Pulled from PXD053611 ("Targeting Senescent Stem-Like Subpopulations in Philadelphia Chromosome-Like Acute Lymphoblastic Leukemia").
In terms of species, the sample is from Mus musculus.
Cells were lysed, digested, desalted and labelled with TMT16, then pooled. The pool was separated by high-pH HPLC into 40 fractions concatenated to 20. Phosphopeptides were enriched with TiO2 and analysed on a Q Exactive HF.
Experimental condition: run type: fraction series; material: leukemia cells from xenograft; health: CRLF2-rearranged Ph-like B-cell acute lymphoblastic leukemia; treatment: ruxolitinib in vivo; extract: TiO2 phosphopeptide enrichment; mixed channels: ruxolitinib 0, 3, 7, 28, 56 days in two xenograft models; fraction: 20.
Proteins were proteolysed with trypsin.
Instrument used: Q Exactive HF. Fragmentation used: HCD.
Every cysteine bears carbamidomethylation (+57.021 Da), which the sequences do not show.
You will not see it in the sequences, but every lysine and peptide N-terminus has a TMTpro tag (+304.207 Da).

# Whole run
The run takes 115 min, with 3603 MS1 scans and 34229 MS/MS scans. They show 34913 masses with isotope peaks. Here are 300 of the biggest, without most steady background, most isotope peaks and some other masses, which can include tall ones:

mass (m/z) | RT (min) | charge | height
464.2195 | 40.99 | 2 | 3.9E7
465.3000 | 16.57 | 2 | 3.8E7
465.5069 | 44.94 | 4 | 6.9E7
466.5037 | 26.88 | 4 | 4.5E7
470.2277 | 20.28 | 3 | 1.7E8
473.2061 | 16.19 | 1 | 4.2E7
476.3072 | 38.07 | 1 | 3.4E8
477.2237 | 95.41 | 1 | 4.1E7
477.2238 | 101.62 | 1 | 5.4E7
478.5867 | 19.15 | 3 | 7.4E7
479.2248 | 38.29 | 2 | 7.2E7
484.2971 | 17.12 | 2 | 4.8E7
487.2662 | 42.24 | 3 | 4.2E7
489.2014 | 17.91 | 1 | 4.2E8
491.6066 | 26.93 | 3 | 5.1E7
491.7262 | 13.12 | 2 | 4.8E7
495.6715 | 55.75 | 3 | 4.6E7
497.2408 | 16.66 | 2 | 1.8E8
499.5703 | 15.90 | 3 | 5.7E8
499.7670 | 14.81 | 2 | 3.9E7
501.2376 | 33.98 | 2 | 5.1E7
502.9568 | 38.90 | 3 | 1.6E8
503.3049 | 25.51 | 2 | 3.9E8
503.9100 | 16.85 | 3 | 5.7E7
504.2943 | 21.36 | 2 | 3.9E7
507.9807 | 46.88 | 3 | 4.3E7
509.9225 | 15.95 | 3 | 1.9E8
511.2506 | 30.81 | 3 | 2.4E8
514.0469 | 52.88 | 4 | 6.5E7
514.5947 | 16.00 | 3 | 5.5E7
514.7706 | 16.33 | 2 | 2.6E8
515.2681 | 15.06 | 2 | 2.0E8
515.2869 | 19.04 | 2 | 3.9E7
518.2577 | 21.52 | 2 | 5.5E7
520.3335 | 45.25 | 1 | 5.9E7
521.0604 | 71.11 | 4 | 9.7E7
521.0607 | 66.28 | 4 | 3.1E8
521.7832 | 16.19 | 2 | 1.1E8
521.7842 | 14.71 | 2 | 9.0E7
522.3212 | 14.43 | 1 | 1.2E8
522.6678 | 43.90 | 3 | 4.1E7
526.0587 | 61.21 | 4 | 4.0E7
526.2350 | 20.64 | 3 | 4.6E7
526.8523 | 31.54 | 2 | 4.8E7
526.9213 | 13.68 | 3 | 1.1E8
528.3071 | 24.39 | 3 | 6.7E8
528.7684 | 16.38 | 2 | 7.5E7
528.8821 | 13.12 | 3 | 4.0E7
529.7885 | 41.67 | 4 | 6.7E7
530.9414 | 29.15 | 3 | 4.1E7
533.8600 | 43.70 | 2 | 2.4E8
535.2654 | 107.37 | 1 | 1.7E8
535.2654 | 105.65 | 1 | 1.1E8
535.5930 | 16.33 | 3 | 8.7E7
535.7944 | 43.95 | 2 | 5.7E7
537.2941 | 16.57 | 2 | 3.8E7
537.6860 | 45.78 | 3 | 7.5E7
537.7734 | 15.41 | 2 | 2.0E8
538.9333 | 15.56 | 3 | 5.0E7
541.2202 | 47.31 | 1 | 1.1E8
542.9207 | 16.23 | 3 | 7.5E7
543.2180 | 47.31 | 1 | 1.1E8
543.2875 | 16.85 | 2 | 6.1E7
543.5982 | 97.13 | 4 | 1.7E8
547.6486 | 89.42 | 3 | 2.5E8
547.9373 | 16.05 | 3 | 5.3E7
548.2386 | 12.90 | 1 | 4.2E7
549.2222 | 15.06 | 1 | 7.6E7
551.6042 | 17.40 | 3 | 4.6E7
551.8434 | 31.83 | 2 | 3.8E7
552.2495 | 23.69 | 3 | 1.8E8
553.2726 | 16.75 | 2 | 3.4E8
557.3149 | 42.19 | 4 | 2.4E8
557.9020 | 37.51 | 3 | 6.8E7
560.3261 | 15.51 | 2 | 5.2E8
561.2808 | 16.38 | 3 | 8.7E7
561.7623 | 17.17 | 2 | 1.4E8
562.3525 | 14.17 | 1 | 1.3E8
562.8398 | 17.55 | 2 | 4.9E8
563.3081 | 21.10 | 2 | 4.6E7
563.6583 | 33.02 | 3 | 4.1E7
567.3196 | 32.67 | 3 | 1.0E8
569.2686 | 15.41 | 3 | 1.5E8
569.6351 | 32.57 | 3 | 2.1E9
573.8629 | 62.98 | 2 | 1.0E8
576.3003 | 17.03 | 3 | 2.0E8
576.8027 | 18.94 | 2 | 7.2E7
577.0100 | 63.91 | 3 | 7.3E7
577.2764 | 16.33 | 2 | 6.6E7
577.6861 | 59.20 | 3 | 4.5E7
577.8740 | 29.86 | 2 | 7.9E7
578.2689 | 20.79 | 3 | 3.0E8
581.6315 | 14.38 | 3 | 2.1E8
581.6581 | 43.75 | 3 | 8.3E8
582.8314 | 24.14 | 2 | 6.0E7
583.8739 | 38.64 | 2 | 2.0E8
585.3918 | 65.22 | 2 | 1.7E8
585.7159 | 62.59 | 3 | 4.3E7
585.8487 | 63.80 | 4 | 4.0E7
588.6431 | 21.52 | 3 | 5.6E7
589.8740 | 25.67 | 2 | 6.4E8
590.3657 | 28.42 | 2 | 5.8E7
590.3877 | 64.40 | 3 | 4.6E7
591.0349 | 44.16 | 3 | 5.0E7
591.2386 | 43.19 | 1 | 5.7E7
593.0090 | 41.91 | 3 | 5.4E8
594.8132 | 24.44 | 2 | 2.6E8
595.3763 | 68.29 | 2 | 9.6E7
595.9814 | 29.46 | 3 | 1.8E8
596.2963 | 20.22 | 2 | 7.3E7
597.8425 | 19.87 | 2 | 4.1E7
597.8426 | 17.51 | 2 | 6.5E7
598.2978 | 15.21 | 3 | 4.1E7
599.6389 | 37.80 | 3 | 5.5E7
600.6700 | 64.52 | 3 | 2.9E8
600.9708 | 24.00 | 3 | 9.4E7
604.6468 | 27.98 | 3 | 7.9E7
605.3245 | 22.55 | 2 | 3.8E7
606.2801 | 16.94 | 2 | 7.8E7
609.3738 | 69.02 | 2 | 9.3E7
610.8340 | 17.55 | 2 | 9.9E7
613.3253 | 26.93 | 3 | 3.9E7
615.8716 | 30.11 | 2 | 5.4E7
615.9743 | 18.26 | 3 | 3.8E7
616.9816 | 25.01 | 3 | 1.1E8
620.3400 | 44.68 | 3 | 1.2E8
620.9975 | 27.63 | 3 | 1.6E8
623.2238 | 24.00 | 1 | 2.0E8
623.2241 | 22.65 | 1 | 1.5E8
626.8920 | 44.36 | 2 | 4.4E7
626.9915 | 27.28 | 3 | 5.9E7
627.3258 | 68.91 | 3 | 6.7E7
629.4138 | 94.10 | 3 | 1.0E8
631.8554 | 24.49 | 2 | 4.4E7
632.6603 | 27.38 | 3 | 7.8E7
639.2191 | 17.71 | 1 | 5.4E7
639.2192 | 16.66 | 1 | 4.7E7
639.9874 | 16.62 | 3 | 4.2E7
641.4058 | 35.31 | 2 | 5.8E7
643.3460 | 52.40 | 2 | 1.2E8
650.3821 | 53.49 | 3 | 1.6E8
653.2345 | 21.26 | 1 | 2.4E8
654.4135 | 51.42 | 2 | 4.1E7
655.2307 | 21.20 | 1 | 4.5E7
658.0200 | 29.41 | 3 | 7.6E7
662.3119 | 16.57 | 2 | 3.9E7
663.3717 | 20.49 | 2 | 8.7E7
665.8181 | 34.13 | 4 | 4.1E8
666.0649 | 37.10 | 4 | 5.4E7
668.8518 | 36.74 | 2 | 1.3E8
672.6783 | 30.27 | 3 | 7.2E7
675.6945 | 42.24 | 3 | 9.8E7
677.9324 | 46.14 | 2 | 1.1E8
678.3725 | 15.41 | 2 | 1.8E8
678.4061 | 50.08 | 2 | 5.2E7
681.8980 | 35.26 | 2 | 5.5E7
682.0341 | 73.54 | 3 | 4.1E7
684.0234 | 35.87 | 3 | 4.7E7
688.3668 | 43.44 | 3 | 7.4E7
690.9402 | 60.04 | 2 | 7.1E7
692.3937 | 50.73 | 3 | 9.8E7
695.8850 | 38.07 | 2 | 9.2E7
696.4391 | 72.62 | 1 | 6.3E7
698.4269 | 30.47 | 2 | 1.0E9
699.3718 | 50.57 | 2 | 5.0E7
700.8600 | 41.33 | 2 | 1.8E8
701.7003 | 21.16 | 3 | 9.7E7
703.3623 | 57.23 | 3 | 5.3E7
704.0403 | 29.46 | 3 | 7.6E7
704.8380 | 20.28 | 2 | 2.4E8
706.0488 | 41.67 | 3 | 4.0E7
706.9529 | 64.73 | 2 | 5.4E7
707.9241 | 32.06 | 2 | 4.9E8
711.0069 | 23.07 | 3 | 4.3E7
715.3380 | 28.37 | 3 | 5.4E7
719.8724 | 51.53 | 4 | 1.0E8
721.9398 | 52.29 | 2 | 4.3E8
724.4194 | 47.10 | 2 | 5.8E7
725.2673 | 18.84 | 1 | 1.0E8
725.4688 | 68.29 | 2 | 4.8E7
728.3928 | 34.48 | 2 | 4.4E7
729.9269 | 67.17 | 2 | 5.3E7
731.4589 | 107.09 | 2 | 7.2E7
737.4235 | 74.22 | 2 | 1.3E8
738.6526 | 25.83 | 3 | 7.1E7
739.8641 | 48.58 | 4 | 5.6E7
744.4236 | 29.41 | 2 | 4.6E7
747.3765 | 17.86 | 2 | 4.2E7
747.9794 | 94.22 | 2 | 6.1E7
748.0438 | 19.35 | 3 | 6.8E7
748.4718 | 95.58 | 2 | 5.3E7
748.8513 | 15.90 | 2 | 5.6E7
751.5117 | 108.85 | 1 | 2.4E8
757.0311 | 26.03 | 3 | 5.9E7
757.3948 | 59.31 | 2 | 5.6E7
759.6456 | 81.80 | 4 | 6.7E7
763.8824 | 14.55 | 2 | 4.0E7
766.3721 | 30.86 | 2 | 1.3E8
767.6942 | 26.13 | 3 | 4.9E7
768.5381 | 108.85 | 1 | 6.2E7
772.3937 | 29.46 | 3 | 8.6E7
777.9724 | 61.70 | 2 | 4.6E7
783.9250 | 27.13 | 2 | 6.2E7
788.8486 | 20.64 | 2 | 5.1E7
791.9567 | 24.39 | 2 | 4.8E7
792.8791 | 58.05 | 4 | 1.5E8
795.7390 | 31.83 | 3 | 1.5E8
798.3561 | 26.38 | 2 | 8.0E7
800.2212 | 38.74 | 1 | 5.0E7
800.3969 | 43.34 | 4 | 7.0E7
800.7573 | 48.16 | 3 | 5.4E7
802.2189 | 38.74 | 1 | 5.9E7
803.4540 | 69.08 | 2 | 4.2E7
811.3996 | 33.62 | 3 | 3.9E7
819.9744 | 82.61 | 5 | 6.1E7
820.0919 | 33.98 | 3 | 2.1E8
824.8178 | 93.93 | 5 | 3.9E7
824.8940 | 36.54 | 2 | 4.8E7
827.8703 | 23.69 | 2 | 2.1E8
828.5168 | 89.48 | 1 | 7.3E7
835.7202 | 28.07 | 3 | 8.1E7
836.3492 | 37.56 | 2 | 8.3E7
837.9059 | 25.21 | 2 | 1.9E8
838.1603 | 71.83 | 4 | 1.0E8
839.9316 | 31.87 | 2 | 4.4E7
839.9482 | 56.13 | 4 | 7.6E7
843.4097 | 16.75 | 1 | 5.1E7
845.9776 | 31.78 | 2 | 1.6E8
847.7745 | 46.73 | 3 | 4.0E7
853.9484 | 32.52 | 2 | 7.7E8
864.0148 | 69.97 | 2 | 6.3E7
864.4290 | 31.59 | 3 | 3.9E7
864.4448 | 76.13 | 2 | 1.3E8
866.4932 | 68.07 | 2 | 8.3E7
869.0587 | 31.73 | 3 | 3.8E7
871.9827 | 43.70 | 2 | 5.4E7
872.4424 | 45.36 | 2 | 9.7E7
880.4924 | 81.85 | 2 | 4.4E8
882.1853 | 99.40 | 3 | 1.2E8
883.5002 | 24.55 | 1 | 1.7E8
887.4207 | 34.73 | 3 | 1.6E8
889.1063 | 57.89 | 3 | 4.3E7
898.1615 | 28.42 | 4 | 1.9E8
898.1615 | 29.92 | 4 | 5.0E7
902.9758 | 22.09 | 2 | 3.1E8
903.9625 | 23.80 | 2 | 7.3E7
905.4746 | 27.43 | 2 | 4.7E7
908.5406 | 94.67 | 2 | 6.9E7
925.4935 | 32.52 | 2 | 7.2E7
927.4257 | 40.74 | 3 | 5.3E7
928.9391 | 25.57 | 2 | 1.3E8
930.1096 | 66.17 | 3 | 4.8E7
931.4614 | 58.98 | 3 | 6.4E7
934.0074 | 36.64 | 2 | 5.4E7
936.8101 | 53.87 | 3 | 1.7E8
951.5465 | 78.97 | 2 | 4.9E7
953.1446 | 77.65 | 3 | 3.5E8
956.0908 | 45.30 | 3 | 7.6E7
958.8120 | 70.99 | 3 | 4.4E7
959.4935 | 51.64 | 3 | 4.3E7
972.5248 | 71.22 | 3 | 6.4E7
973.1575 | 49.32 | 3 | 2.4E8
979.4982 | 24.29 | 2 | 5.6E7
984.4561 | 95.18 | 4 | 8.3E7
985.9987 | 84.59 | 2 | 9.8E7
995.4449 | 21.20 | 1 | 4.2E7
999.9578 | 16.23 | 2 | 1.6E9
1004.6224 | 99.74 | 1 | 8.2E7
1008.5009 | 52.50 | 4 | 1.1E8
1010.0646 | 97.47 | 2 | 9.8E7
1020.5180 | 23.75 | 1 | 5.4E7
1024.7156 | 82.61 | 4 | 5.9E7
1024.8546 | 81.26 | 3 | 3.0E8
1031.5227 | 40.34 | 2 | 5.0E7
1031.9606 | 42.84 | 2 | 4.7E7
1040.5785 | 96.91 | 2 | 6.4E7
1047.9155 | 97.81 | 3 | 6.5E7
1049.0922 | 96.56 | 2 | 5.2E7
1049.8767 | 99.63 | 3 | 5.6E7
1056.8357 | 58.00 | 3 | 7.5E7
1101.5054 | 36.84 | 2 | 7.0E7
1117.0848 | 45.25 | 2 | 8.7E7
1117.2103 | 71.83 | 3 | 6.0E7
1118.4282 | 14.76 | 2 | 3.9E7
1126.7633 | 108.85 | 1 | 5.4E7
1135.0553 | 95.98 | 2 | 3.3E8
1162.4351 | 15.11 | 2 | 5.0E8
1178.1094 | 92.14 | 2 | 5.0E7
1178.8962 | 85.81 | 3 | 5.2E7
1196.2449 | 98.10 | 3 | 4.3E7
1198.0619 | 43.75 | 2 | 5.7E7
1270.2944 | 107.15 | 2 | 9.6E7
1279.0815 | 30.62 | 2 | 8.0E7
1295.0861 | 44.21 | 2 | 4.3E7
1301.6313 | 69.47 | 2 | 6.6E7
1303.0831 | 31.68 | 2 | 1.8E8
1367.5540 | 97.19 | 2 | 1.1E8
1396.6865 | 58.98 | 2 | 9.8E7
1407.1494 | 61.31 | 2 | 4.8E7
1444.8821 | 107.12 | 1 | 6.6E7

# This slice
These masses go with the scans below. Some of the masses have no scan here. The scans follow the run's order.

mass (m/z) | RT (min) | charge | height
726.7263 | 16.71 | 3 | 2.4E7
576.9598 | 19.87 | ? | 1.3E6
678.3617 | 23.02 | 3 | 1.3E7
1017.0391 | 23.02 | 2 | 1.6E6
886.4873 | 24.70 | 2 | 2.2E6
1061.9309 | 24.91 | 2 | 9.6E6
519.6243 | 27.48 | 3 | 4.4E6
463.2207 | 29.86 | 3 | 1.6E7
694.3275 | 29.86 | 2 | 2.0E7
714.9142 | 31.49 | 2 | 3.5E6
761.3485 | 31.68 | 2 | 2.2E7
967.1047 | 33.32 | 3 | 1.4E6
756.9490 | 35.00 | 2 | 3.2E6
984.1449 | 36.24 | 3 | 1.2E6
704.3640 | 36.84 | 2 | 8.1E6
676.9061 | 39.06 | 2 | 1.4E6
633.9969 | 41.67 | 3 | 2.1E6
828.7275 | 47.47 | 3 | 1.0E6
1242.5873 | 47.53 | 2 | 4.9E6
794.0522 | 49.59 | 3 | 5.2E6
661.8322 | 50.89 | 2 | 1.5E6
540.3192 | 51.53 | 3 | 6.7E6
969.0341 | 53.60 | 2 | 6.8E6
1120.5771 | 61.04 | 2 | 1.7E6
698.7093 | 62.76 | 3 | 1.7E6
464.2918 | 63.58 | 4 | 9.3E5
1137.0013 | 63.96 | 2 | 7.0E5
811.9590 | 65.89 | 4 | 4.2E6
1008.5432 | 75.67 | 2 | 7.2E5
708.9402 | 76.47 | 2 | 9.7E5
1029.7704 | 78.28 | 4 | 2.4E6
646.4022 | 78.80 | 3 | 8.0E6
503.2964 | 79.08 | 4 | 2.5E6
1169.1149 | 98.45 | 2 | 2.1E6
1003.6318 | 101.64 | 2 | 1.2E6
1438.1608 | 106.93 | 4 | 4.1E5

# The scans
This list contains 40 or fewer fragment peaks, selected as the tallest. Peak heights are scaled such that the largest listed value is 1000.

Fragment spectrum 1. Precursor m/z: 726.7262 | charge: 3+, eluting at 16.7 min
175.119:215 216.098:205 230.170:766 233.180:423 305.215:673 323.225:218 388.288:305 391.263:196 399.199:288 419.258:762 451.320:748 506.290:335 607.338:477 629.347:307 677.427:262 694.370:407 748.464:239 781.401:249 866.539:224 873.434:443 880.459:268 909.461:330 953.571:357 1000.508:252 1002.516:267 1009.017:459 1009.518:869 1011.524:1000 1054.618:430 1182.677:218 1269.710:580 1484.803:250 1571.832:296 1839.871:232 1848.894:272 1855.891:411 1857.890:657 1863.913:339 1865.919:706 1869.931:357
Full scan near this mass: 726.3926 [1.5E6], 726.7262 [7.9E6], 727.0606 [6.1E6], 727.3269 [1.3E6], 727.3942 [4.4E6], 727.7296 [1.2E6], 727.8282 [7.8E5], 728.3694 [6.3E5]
Fragment ions: {"451.320": "y1", "866.539": "y5", "953.571": "y6", "1054.618": "y7", "1182.677": "y8", "1269.710": "y9", "1484.803": "y11", "1571.832": "y12", "880.459": "y14++", "419.258": "b1", "506.290": "b2", "607.338": "b3", "694.370": "b4", "781.401": "b5", "909.461": "b6", "677.427": "y3-NH3", "748.464": "y4-NH3", "391.263": "a1", "216.098": "internal SQ", "305.215": "cleaved tag"}
Peptide call: NSTSSQSQTSTASRK, near certain

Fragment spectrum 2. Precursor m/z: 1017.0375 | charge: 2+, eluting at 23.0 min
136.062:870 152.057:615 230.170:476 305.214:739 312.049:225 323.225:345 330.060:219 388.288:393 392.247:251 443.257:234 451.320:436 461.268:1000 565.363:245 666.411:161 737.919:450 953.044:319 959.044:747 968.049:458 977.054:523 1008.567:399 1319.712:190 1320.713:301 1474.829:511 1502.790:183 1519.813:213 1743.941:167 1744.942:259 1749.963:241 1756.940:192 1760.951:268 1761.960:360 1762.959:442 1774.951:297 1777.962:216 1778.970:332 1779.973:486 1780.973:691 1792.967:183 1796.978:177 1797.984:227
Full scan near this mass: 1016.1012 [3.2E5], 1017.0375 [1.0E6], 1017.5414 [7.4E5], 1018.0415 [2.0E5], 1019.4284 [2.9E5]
Fragment ions: {"451.320": "y1", "565.363": "y2", "666.411": "y3", "1008.567": "y7", "1474.829": "y11", "737.919": "y11++", "392.247": "b1", "461.268": "b2-H3PO4", "968.049": "parent-H3PO4++", "305.214": "cleaved tag"}
Peptide call: SS(+79.97)PVNRPSSATNK, near certain

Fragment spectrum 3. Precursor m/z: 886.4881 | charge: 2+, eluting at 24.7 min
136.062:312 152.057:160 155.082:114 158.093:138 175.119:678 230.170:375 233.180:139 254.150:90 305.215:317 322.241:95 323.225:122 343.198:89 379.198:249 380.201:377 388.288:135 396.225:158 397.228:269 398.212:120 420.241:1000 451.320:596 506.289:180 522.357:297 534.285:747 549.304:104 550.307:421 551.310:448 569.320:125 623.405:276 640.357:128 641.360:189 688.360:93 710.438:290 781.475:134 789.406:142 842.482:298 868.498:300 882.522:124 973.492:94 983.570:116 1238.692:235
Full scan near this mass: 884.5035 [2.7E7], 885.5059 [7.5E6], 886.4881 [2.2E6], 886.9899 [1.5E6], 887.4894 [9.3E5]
Fragment ions: {"451.320": "y1", "522.357": "y2", "623.405": "y3", "710.438": "y4", "781.475": "y5", "882.522": "y6", "983.570": "y7", "1238.692": "y10", "420.241": "b1", "534.285": "b2", "688.360": "b4", "789.406": "b5", "973.492": "b7-H2O", "506.289": "a2", "155.082": "internal PG", "305.215": "cleaved tag"}
Peptide call: DNPGTTTASTAK, near certain

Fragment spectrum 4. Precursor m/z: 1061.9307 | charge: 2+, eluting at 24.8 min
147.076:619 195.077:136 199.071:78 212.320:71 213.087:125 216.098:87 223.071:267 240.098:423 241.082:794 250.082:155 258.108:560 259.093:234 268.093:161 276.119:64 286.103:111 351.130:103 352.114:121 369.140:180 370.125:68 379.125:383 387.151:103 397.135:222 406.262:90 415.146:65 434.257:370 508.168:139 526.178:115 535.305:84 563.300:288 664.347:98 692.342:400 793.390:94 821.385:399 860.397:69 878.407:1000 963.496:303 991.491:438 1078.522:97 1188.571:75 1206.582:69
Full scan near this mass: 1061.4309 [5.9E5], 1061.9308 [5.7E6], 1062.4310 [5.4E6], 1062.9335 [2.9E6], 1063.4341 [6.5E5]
Fragment ions: {"147.076": "y1", "276.119": "y2", "434.257": "b1", "563.300": "b2", "692.342": "b3", "821.385": "b4", "878.407": "b5", "991.491": "b6", "1078.522": "b7", "1206.582": "b8", "258.108": "y2-H2O", "259.093": "y2-NH3", "387.151": "y3-H2O", "860.397": "b5-H2O", "1188.571": "b8-H2O", "406.262": "a1", "535.305": "a2", "664.347": "a3", "793.390": "a4", "963.496": "a6", "216.098": "internal SQ"}
Peptide call: EEEEGISQES(+79.97)SEEEQ, likely; or EEEEGISQESS(+79.97)EEEQ, long shot

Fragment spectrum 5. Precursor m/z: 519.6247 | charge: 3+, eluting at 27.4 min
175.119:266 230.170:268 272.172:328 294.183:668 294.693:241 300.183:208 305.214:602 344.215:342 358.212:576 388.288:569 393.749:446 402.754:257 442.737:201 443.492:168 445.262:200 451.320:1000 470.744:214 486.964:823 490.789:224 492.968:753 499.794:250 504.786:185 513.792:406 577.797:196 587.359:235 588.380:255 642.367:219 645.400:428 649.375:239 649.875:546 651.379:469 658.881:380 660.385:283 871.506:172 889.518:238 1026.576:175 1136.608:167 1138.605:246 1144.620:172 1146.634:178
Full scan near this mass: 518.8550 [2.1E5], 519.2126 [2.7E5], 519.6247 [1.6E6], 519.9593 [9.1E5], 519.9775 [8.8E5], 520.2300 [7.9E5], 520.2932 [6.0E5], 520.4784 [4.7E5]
Fragment ions: {"175.119": "y1", "272.172": "y2", "504.786": "b6++", "1136.608": "b7", "305.214": "cleaved tag"}
Peptide call: RLGT(+79.97)VPQFPR with an M+2 precursor, long shot; or GGRARGTFQFR, long shot

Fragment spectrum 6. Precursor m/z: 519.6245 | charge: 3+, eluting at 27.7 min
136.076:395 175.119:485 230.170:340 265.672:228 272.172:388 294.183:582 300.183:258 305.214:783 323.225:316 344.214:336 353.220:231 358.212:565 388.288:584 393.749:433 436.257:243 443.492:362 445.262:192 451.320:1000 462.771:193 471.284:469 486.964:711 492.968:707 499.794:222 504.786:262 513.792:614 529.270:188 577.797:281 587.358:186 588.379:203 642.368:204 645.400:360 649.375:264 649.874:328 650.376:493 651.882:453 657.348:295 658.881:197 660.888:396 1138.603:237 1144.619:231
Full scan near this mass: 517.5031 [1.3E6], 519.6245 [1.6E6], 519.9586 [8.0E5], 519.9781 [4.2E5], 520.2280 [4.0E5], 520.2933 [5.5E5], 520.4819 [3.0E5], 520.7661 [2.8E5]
Fragment ions: {"175.119": "y1", "272.172": "y2", "504.786": "b6++", "305.214": "cleaved tag"}
Peptide call: RLGT(+79.97)VPQFPR with an M+2 precursor, long shot; or GAPRQQGPGAGTR, long shot

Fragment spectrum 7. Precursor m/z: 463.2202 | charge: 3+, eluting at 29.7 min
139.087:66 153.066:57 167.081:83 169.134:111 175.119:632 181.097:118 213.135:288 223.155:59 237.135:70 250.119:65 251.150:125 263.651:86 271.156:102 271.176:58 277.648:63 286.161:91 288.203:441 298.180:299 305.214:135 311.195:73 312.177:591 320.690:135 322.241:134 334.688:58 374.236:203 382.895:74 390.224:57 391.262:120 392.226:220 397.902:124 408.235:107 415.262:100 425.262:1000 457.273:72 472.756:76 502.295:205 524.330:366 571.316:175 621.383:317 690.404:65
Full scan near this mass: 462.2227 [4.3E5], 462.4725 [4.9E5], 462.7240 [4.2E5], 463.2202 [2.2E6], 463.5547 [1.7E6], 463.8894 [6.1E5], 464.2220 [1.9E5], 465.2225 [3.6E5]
Fragment ions: {"175.119": "y1", "288.203": "y2", "425.262": "y3", "213.135": "y3++", "524.330": "y4", "621.383": "y5", "311.195": "y5++", "271.176": "y2-NH3", "408.235": "y3-NH3", "690.404": "y6-H3PO4", "502.295": "b2-H3PO4", "223.155": "internal HL-CO", "237.135": "internal VH", "251.150": "internal HL", "305.214": "cleaved tag"}
Peptide call: S(+79.97)QS(+79.97)PVHLR, near certain

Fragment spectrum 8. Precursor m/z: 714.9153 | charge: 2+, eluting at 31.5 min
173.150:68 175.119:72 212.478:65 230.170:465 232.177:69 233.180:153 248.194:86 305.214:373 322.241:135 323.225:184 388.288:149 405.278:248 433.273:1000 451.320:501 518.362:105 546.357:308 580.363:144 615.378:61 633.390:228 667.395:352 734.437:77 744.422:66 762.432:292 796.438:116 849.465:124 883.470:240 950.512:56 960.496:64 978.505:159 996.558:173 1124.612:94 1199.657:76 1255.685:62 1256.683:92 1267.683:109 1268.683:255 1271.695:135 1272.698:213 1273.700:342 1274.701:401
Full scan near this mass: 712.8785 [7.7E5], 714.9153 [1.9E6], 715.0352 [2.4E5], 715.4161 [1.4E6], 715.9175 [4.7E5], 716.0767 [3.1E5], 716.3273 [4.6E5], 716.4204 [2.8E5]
Fragment ions: {"451.320": "y1", "580.363": "y2", "667.395": "y3", "796.438": "y4", "883.470": "y5", "996.558": "y6", "433.273": "b1", "546.357": "b2", "633.390": "b3", "762.432": "b4", "849.465": "b5", "978.505": "b6", "615.378": "b3-H2O", "744.422": "b4-H2O", "960.496": "b6-H2O", "405.278": "a1", "518.362": "a2", "734.437": "a4", "950.512": "a6", "305.214": "cleaved tag"}
Peptide call: QLSESEK, near certain

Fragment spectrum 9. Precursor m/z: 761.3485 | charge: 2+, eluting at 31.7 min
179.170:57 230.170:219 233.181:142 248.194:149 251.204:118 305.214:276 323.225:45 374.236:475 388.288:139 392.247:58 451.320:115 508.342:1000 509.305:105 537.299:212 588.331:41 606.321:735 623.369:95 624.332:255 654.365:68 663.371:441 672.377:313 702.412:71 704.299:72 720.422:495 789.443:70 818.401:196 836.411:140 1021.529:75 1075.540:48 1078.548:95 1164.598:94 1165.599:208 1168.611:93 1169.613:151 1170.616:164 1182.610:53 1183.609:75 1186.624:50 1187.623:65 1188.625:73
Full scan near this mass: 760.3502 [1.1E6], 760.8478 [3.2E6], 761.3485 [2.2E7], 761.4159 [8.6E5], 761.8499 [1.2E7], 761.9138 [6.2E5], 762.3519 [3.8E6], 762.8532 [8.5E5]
Fragment ions: {"451.320": "y1", "508.342": "y2", "623.369": "y3", "720.422": "y4", "702.412": "y4-H2O", "789.443": "y5-H3PO4", "537.299": "b2-H3PO4", "704.299": "b3-H3PO4", "305.214": "cleaved tag"}
Peptide call: S(+79.97)YS(+79.97)PDGK, very likely

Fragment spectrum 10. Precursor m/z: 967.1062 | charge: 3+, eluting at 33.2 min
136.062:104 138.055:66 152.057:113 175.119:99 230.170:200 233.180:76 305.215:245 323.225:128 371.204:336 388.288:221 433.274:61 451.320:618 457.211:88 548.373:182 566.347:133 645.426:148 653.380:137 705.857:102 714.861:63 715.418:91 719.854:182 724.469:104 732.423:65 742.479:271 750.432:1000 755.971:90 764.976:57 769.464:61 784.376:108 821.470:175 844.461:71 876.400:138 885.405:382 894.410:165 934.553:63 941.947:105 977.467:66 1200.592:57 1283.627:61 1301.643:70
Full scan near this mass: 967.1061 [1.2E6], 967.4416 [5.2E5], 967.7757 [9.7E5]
Fragment ions: {"451.320": "y1", "566.347": "y2", "653.380": "y3", "750.432": "y4", "821.470": "y5", "934.553": "y6", "433.274": "b1", "732.423": "y4-H2O", "715.418": "b4-H3PO4", "844.461": "b5-H3PO4", "305.215": "cleaved tag"}
Peptide call: QRGS(+79.97)ETGSETHES(+79.97)DLAPSDK, long shot; or QRGS(+79.97)ETGS(+79.97)ETHESDLAPSDK, long shot; or QRGS(+79.97)ETGSET(+79.97)HESDLAPSDK, long shot; or QRGS(+79.97)ET(+79.97)GSETHESDLAPSDK, long shot

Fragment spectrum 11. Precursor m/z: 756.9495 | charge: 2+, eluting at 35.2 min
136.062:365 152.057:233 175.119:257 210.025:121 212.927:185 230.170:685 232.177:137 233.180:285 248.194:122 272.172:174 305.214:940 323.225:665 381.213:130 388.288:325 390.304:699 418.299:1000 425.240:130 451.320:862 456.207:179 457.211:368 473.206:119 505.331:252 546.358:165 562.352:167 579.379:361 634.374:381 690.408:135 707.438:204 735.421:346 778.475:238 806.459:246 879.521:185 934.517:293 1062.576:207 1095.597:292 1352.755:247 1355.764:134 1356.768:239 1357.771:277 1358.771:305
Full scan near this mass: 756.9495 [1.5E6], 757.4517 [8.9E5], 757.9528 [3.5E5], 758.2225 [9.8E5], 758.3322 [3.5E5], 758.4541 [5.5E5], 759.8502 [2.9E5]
Fragment ions: {"451.320": "y1", "579.379": "y2", "707.438": "y3", "778.475": "y4", "879.521": "y5", "1095.597": "y7", "418.299": "b1", "505.331": "b2", "634.374": "b3", "735.421": "b4", "806.459": "b5", "934.517": "b6", "1062.576": "b7", "562.352": "y2-NH3", "690.408": "y3-NH3", "390.304": "a1", "305.214": "cleaved tag"}
Peptide call: ISETAQQK, near certain

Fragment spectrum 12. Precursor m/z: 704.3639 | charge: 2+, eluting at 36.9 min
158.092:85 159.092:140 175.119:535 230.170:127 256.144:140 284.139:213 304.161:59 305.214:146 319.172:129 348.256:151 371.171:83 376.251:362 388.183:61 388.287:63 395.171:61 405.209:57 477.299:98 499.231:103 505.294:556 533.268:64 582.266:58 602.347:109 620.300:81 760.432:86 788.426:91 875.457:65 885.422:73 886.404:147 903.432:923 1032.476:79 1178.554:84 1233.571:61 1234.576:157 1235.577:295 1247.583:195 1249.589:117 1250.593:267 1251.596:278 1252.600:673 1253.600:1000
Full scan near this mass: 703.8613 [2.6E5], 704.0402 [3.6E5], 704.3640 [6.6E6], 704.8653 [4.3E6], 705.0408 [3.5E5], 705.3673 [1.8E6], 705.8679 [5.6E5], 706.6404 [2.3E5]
Fragment ions: {"175.119": "y1", "304.161": "y2", "405.209": "y3", "533.268": "y4", "620.300": "y5", "903.432": "y7", "1032.476": "y8", "376.251": "b1", "505.294": "b2", "602.347": "b3", "788.426": "b4", "875.457": "b5", "158.092": "y1-NH3", "388.183": "y3-NH3", "885.422": "y7-H2O", "886.404": "y7-NH3", "348.256": "a1", "477.299": "a2", "760.432": "a4", "256.144": "internal PW-CO", "284.139": "internal PW", "371.171": "internal PWS", "499.231": "internal PWSQ", "159.092": "Imm-W", "305.214": "cleaved tag"}
Peptide call: AEPWSQTER, near certain

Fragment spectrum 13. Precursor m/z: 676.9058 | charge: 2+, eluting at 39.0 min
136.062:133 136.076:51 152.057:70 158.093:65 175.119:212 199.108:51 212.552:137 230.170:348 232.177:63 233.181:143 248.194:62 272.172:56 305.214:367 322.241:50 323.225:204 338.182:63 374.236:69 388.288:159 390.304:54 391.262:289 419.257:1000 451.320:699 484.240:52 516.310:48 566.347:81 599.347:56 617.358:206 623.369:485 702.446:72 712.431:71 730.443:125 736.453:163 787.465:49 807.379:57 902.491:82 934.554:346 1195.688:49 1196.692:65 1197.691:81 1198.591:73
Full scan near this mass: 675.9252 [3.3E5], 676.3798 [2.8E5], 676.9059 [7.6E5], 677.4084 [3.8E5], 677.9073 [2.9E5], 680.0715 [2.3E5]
Fragment ions: {"451.320": "y1", "566.347": "y2", "623.369": "y3", "736.453": "y4", "934.554": "y6", "419.257": "b1", "516.310": "b2", "617.358": "b3", "730.443": "b4", "787.465": "b5", "902.491": "b6", "599.347": "b3-H2O", "712.431": "b4-H2O", "391.262": "a1", "702.446": "a4", "199.108": "internal PT", "484.240": "internal PTIGD", "305.214": "cleaved tag"}
Peptide call: NPTIGDK, near certain

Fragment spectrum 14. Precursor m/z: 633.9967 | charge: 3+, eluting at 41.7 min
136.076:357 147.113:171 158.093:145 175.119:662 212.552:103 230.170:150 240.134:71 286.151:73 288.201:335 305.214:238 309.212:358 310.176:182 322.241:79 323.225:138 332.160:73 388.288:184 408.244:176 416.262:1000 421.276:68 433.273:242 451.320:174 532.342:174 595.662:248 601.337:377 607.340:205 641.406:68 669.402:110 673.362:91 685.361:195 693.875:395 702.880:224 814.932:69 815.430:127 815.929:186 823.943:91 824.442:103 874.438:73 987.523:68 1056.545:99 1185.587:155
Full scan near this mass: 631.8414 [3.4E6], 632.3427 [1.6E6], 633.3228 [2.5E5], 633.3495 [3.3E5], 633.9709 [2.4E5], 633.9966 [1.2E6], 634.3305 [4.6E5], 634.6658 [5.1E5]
Fragment ions: {"175.119": "y1", "416.262": "y3", "673.362": "y6", "874.438": "y8", "987.523": "y9", "309.212": "b2++", "158.093": "y1-NH3", "286.151": "y2-NH3", "1056.545": "y10-H3PO4", "1185.587": "y11-H3PO4", "408.244": "b4-H3PO4++", "693.875": "b10-H3PO4++", "601.337": "parent-H3PO4+++", "305.214": "cleaved tag"}
Peptide call: RRES(+79.97)LSNAADLQR, near certain

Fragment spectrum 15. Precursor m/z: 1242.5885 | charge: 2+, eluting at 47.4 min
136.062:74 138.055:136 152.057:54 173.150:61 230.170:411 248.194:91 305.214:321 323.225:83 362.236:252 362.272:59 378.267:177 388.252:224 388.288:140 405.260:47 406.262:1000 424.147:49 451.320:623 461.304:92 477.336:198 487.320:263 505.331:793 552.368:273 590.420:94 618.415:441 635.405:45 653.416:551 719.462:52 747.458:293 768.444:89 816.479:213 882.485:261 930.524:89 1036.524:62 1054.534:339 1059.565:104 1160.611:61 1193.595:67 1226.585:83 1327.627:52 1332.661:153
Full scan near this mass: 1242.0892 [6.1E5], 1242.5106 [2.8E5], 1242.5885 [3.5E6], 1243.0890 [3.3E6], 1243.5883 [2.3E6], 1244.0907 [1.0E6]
Fragment ions: {"451.320": "y1", "552.368": "y2", "653.416": "y3", "768.444": "y4", "882.485": "y5", "1054.534": "y7", "1226.585": "y9", "1327.627": "y10", "406.262": "b1", "505.331": "b2", "618.415": "b3", "747.458": "b4", "635.405": "y3-H2O", "1036.524": "y7-H2O", "487.320": "b2-H2O", "816.479": "b5-H3PO4", "930.524": "b7-H3PO4", "1059.565": "b8-H3PO4", "1160.611": "b9-H3PO4", "1332.661": "b11-H3PO4", "378.267": "a1", "477.336": "a2", "590.420": "a3", "719.462": "a4", "1193.595": "parent-H3PO4++", "305.214": "cleaved tag"}
Peptide call: TVLES(+79.97)GGETGDGDNDTTK, near certain

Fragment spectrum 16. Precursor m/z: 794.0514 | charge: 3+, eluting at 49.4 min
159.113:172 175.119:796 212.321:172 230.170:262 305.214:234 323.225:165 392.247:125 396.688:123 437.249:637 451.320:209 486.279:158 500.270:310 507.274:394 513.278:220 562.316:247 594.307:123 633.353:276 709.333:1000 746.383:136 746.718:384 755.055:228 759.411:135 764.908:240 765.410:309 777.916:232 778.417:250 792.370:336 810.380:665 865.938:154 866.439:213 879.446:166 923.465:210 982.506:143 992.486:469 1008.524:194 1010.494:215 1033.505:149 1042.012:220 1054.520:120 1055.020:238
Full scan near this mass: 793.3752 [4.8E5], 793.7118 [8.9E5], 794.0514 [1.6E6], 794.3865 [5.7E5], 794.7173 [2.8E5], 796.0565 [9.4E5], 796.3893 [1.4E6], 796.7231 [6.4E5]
Fragment ions: {"175.119": "y1", "437.249": "y8++", "392.247": "b1", "507.274": "b2", "594.307": "b3", "709.333": "b4", "810.380": "b5", "923.465": "b6", "1010.494": "b7", "486.279": "y4-NH3", "759.411": "y7-NH3", "792.370": "b5-H2O", "992.486": "b7-H2O", "982.506": "a7", "305.214": "cleaved tag"}
Peptide call: SDSDTLSVETS(+79.97)PSSVATRR with an M+1 precursor, likely; or SDSDTLSVET(+79.97)SPSSVATRR with an M+1 precursor, long shot

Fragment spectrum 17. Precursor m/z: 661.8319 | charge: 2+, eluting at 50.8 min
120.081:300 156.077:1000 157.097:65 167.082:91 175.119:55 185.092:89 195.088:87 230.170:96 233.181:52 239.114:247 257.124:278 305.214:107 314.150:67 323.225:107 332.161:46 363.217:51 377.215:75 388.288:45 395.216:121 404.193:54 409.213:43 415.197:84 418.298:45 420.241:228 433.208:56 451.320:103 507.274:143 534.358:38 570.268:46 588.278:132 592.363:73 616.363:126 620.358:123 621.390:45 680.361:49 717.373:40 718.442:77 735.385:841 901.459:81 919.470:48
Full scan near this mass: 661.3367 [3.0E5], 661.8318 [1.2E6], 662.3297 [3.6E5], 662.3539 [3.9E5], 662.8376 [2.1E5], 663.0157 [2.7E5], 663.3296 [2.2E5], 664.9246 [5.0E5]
Fragment ions: {"156.077": "y1", "257.124": "y2", "404.193": "y3", "588.278": "y5", "420.241": "b1", "507.274": "b2", "620.358": "b3", "735.385": "b4", "919.470": "b6", "239.114": "y2-H2O", "570.268": "y5-H2O", "717.373": "b4-H2O", "901.459": "b6-H2O", "592.363": "a3", "157.097": "internal PS-CO", "167.082": "internal PS-H2O", "185.092": "internal PS", "314.150": "internal PSF-H2O", "332.161": "internal PSF", "433.208": "internal PSFT", "120.081": "Imm-F", "305.214": "cleaved tag"}
Peptide call: DSLDPSFTH, near certain

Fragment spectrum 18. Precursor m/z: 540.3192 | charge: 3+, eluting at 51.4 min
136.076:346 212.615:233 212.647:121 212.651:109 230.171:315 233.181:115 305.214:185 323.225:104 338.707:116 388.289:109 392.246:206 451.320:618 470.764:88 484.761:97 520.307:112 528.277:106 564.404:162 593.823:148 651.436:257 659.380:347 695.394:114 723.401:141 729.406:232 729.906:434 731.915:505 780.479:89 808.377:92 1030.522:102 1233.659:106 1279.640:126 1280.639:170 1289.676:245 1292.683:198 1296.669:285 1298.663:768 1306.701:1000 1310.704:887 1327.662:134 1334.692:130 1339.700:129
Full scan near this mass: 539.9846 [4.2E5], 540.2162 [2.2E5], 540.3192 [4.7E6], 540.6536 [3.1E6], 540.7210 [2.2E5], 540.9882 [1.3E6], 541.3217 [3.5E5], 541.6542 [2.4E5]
Fragment ions: {"451.320": "y1", "564.404": "y2", "651.436": "y3", "780.479": "y4", "392.246": "b1", "520.307": "b2", "338.707": "b3++", "484.761": "b5++", "528.277": "b6++", "659.380": "b3-NH3", "136.076": "Imm-Y", "305.214": "cleaved tag"}
Peptide call: SQRYESLK, near certain

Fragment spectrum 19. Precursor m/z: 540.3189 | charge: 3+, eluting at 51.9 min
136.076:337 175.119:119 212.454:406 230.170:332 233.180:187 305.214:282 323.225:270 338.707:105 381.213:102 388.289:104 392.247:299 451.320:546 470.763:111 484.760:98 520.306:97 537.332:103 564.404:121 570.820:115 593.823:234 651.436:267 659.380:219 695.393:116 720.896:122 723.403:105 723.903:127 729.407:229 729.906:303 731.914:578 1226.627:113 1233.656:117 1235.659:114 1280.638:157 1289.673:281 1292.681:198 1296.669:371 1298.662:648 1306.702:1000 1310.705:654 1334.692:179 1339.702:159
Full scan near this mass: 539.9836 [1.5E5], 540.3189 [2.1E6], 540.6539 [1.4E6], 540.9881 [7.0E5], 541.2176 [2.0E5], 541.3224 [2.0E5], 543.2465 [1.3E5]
Same precursor as scan 18 and at about the same time. The peaks in common include that scan's b1, b2, b3++, b5++, y1, y2 and y3.
Fragment ions: {"451.320": "y1", "564.404": "y2", "651.436": "y3", "392.247": "b1", "520.306": "b2", "338.707": "b3++", "484.760": "b5++", "659.380": "b3-NH3", "136.076": "Imm-Y", "305.214": "cleaved tag"}
Peptide call: SQRYESLK, near certain

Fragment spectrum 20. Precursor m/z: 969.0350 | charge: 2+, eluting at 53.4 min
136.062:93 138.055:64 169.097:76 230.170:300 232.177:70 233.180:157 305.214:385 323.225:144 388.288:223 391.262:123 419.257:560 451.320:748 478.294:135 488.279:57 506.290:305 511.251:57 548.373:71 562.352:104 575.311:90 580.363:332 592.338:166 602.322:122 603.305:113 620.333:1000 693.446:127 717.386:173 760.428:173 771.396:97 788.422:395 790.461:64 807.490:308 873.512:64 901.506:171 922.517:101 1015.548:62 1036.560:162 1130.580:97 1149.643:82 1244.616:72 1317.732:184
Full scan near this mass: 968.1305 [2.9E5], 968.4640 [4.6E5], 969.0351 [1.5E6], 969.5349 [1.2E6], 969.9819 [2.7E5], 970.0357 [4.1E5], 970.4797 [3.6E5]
Fragment ions: {"451.320": "y1", "580.363": "y2", "693.446": "y3", "807.490": "y4", "922.517": "y5", "1036.560": "y6", "1149.643": "y7", "1317.732": "y9", "419.257": "b1", "506.290": "b2", "620.333": "b3", "717.386": "b4", "788.422": "b5", "901.506": "b6", "1015.548": "b7", "1130.580": "b8", "1244.616": "b9", "562.352": "y2-H2O", "790.461": "y4-NH3", "488.279": "b2-H2O", "602.322": "b3-H2O", "603.305": "b3-NH3", "771.396": "b5-NH3", "391.262": "a1", "478.294": "a2", "592.338": "a3", "760.428": "a5", "873.512": "a6", "169.097": "internal PA", "511.251": "internal PALND", "305.214": "cleaved tag"}
Peptide call: NSNPALNDNLEK, near certain

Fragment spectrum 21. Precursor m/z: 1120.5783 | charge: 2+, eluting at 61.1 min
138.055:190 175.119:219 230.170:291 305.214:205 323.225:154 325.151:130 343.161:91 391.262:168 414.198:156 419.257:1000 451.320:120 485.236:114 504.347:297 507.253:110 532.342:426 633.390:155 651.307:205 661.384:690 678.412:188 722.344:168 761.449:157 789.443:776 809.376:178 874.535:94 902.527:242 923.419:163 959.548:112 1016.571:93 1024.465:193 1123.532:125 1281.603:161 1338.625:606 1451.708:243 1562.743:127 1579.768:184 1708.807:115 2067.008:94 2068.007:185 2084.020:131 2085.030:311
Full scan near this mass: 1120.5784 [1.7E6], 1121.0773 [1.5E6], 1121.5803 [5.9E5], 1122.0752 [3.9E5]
Fragment ions: {"175.119": "y1", "507.253": "y5", "651.307": "y7", "722.344": "y8", "809.376": "y9", "923.419": "y10", "1024.465": "y11", "1123.532": "y12", "1281.603": "y14", "1338.625": "y15", "1451.708": "y16", "1579.768": "y17", "1708.807": "y18", "419.257": "b1", "532.342": "b2", "661.384": "b3", "789.443": "b4", "902.527": "b5", "959.548": "b6", "1016.571": "b7", "1562.743": "y17-NH3", "391.262": "a1", "504.347": "a2", "633.390": "a3", "761.449": "a4", "874.535": "a5", "305.214": "cleaved tag"}
Peptide call: NLEQLGGTVTNSAGSGTSSR, near certain

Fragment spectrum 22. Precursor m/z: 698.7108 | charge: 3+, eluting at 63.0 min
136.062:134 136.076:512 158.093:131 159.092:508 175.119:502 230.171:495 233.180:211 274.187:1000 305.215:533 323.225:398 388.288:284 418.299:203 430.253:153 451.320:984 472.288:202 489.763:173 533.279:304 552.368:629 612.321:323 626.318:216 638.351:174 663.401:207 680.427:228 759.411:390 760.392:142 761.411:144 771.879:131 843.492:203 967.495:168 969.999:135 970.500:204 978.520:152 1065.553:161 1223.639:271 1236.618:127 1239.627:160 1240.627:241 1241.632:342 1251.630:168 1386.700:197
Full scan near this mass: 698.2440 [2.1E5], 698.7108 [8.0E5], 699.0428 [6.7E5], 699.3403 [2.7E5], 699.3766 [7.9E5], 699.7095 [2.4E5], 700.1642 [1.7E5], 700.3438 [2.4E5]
Fragment ions: {"451.320": "y1", "552.368": "y2", "680.427": "y3", "843.492": "y4", "978.520": "b6", "489.763": "b6++", "1065.553": "b7", "533.279": "b7++", "1251.630": "b8", "626.318": "b8++", "771.879": "b10++", "663.401": "y3-NH3", "761.411": "b4-NH3", "1223.639": "a8", "136.076": "Imm-Y", "159.092": "Imm-W", "305.215": "cleaved tag"}
Peptide call: SRTEAESWYQTK, near certain

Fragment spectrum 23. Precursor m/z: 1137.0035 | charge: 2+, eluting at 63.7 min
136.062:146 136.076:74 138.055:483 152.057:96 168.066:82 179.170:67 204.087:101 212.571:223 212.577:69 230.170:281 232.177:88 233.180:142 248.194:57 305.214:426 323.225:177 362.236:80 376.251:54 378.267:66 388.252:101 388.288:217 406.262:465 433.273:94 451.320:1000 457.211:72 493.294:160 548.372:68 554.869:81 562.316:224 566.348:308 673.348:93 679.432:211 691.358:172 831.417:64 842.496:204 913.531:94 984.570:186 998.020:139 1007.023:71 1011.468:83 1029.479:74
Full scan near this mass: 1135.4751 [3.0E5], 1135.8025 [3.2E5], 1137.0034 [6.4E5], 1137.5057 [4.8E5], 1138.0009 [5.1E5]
Fragment ions: {"451.320": "y1", "566.348": "y2", "679.432": "y3", "842.496": "y4", "913.531": "y5", "984.570": "y6", "406.262": "b1", "493.294": "b2", "562.316": "b3-H3PO4", "691.358": "b4-H3PO4", "378.267": "a1", "136.076": "Imm-Y", "305.214": "cleaved tag"}
Peptide call: TSS(+79.97)EAS(+79.97)M(+15.99)DAAYLDK, near certain

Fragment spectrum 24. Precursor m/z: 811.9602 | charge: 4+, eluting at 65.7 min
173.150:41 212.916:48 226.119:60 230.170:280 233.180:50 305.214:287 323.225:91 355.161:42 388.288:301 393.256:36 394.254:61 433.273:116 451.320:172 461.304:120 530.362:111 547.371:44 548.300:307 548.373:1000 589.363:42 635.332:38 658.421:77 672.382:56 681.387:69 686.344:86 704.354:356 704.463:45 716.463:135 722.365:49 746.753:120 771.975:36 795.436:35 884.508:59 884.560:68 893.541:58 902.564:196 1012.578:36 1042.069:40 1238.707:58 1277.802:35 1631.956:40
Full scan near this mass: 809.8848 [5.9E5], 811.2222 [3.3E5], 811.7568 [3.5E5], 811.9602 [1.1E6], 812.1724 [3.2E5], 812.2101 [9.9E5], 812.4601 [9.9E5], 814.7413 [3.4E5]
Fragment ions: {"451.320": "y1", "548.373": "y2", "704.463": "y4", "902.564": "y6", "716.463": "y8++", "893.541": "y11++", "433.273": "b1", "548.300": "b2", "635.332": "b3", "530.362": "y2-H2O", "394.254": "y5-H2O++", "884.560": "y6-H2O", "771.975": "y9-H2O++", "704.354": "b4-H3PO4", "681.387": "b7-H3PO4++", "226.119": "internal PQ", "355.161": "internal PQE", "658.421": "internal PQK", "1012.578": "internal PQKPQE", "305.214": "cleaved tag"}
Peptide call: QDSS(+79.97)PQKPQEPKPTGVPK, near certain

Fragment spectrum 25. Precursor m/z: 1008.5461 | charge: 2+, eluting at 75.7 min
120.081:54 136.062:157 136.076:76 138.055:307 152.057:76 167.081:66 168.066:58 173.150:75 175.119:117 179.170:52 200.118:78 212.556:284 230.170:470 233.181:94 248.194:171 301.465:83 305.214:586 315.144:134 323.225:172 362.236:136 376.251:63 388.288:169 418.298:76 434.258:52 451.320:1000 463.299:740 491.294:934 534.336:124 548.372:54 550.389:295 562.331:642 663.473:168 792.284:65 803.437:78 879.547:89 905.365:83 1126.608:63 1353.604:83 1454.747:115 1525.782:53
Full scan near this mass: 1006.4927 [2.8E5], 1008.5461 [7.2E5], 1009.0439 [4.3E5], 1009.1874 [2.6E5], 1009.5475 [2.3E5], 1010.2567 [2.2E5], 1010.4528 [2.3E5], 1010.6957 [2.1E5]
Fragment ions: {"451.320": "y1", "550.389": "y2", "663.473": "y3", "879.547": "y5", "1126.608": "y7", "1454.747": "y11", "1525.782": "y12", "491.294": "b1", "562.331": "b2", "803.437": "b5", "1353.604": "b10", "463.299": "a1", "534.336": "a2", "305.214": "cleaved tag"}
Peptide call: WAPSGSSCSELVK, very likely

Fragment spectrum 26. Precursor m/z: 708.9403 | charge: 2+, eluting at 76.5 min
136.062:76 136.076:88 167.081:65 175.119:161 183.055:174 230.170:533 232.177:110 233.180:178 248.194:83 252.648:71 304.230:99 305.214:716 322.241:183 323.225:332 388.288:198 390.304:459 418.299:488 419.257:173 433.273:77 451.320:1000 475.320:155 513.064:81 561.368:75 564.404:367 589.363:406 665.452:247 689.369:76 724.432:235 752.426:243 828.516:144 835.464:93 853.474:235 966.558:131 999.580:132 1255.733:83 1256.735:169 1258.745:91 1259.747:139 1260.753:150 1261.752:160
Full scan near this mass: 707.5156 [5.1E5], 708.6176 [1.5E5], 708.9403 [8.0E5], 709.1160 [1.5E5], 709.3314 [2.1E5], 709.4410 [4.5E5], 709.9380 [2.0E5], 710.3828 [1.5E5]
Fragment ions: {"451.320": "y1", "564.404": "y2", "665.452": "y3", "828.516": "y4", "999.580": "y6", "418.299": "b1", "475.320": "b2", "589.363": "b3", "752.426": "b4", "853.474": "b5", "966.558": "b6", "835.464": "b5-H2O", "390.304": "a1", "561.368": "a3", "724.432": "a4", "136.076": "Imm-Y", "305.214": "cleaved tag"}
Peptide call: LGNYTLK, near certain

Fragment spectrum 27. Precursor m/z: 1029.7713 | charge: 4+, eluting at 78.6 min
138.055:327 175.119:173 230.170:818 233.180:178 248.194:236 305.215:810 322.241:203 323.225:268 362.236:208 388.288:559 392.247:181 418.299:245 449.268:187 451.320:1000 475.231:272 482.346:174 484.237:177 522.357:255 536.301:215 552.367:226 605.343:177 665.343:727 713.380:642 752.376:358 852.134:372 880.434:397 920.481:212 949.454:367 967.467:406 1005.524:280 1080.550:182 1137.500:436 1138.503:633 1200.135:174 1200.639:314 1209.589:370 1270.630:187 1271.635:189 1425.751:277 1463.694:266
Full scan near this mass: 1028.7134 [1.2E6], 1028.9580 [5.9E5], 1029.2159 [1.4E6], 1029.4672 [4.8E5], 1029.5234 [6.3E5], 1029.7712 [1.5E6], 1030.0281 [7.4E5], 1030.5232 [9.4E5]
Fragment ions: {"451.320": "y1", "522.357": "y2", "605.343": "y8++", "1425.751": "y10", "713.380": "y10++", "852.134": "y17+++", "362.236": "b1", "449.268": "b2", "536.301": "b3", "665.343": "b4", "752.376": "b5", "880.434": "b6", "967.467": "b7", "1080.550": "b8", "1209.589": "b9", "949.454": "b7-H2O", "1463.694": "b12-H3PO4", "305.215": "cleaved tag"}
Peptide call: GSSESQSLENAS(+79.97)PEILKEDSESSREEVAK with an M+1 precursor, near certain

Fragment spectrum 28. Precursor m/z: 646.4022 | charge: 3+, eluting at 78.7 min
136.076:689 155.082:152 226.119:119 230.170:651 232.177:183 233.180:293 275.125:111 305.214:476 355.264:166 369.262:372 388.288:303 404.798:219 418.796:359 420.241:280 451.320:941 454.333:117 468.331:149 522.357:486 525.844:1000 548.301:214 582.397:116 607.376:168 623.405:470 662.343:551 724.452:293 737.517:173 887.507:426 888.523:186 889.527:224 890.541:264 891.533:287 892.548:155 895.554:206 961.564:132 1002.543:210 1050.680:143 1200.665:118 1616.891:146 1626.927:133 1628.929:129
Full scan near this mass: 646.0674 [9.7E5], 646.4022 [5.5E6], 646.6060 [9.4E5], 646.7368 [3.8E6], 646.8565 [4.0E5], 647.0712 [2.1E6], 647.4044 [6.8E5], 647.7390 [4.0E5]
Fragment ions: {"451.320": "y1", "522.357": "y2", "623.405": "y3", "724.452": "y4", "887.507": "y5", "1002.543": "y6", "737.517": "b1", "369.262": "b1++", "418.796": "b2++", "468.331": "b3++", "1050.680": "b4", "525.844": "b4++", "607.376": "b5++", "136.076": "Imm-Y", "305.214": "cleaved tag"}
Peptide call: KVVDYTTAK, near certain

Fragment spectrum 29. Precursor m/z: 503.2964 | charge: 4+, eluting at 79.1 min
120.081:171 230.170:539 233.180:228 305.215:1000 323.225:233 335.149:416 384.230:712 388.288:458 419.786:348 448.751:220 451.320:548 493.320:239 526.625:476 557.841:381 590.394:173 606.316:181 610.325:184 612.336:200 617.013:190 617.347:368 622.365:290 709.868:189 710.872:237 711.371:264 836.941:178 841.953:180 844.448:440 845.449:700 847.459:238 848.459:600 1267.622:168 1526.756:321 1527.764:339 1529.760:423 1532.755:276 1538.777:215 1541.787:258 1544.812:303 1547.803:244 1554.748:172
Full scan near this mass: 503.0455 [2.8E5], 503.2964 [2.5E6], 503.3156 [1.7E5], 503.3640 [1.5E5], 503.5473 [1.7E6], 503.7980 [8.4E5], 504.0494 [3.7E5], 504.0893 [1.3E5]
Fragment ions: {"451.320": "y1", "384.230": "y3++", "448.751": "y4++", "419.786": "b2++", "493.320": "b3++", "557.841": "b4++", "622.365": "b5++", "590.394": "y2-NH3", "120.081": "Imm-F", "305.215": "cleaved tag"}
Peptide call: TKFEECRK, near certain

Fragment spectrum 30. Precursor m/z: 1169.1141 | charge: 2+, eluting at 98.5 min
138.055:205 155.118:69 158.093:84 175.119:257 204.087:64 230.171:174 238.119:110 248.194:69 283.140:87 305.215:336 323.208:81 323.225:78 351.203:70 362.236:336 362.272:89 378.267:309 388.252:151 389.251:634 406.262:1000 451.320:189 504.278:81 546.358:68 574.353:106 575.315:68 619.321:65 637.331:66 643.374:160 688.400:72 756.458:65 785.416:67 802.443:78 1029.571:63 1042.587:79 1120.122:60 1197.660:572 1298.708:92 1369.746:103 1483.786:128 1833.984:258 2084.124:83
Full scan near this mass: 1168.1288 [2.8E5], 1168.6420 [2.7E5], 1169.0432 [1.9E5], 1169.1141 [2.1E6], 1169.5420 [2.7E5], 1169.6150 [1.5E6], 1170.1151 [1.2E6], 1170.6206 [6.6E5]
Fragment ions: {"175.119": "y1", "389.251": "y3", "504.278": "y4", "575.315": "y5", "688.400": "y6", "802.443": "y7", "1029.571": "y9", "1197.660": "y11", "1298.708": "y12", "1369.746": "y13", "1483.786": "y14", "406.262": "b1", "574.353": "b3", "158.093": "y1-NH3", "785.416": "y7-NH3", "1833.984": "y18-H3PO4", "643.374": "b4-H3PO4", "756.458": "b5-H3PO4", "1042.587": "b8-H3PO4", "378.267": "a1", "546.358": "a3", "1120.122": "parent-H3PO4++", "283.140": "internal PAN", "305.215": "cleaved tag"}
Peptide call: TPAS(+79.97)INATPANINLADLTR, near certain

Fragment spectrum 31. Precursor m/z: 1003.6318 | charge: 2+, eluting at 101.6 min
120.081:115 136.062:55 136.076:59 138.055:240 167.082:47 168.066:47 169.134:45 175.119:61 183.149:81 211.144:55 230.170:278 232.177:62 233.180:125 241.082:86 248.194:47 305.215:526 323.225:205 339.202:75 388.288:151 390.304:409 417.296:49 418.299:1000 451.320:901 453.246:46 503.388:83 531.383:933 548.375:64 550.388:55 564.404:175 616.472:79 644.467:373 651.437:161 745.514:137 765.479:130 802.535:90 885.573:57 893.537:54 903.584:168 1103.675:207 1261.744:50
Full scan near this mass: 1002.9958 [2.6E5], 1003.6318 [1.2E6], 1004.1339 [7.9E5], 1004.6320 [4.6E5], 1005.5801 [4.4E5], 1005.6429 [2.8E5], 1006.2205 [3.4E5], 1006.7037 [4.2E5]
Fragment ions: {"451.320": "y1", "564.404": "y2", "651.437": "y3", "765.479": "y4", "893.537": "y5", "1103.675": "y7", "1261.744": "y9", "418.299": "b1", "531.383": "b2", "644.467": "b3", "745.514": "b4", "802.535": "b5", "903.584": "b6", "885.573": "b6-H2O", "390.304": "a1", "503.388": "a2", "616.472": "a3", "183.149": "internal PL-CO", "211.144": "internal PL", "339.202": "internal PLQ", "453.246": "internal PLQN", "305.215": "cleaved tag"}
Peptide call: LLITGTPLQNSLK, near certain

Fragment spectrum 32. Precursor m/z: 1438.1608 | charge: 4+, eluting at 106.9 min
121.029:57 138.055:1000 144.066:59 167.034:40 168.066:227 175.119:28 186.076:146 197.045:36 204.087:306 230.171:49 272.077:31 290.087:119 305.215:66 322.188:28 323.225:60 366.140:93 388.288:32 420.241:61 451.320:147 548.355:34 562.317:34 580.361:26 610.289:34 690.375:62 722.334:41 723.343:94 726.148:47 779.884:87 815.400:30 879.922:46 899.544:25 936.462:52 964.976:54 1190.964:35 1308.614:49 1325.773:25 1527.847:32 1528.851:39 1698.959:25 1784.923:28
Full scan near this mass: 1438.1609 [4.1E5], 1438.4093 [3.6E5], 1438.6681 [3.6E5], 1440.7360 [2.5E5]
Fragment ions: nothing assigned
Peptide call: unknown

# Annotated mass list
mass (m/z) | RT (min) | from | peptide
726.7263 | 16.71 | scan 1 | NSTSSQSQTSTASRK
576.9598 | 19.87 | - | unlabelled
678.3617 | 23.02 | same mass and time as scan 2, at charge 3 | SS(+79.97)PVNRPSSATNK
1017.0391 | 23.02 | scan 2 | SS(+79.97)PVNRPSSATNK
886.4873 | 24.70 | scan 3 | DNPGTTTASTAK
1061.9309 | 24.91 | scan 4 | EEEEGISQES(+79.97)SEEEQ (site uncertain)
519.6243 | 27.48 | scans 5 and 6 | RLGT(+79.97)VPQFPR with an M+2 precursor (only a guess)
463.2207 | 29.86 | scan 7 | S(+79.97)QS(+79.97)PVHLR
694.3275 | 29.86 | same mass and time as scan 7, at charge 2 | S(+79.97)QS(+79.97)PVHLR
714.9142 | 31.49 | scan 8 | QLSESEK
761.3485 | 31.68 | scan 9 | S(+79.97)YS(+79.97)PDGK
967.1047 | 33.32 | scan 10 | QRGS(+79.97)ETGSETHES(+79.97)DLAPSDK (only a guess)
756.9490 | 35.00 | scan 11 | ISETAQQK
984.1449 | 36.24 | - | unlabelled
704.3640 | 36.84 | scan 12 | AEPWSQTER
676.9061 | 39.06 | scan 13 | NPTIGDK
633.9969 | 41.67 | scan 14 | RRES(+79.97)LSNAADLQR
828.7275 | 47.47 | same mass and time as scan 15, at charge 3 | TVLES(+79.97)GGETGDGDNDTTK
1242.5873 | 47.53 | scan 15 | TVLES(+79.97)GGETGDGDNDTTK
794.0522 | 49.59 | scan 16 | SDSDTLSVETS(+79.97)PSSVATRR with an M+1 precursor (site uncertain)
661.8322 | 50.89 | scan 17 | DSLDPSFTH
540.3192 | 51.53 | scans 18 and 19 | SQRYESLK
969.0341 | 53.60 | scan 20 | NSNPALNDNLEK
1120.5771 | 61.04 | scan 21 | NLEQLGGTVTNSAGSGTSSR
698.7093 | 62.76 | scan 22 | SRTEAESWYQTK
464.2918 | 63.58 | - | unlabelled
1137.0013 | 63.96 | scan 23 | TSS(+79.97)EAS(+79.97)M(+15.99)DAAYLDK
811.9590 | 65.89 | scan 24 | QDSS(+79.97)PQKPQEPKPTGVPK
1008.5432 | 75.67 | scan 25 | WAPSGSSCSELVK
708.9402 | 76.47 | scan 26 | LGNYTLK
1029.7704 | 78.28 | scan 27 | GSSESQSLENAS(+79.97)PEILKEDSESSREEVAK with an M+1 precursor
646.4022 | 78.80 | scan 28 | KVVDYTTAK
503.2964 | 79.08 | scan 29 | TKFEECRK
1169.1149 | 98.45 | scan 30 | TPAS(+79.97)INATPANINLADLTR
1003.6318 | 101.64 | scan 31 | LLITGTPLQNSLK
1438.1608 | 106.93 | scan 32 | unlabelled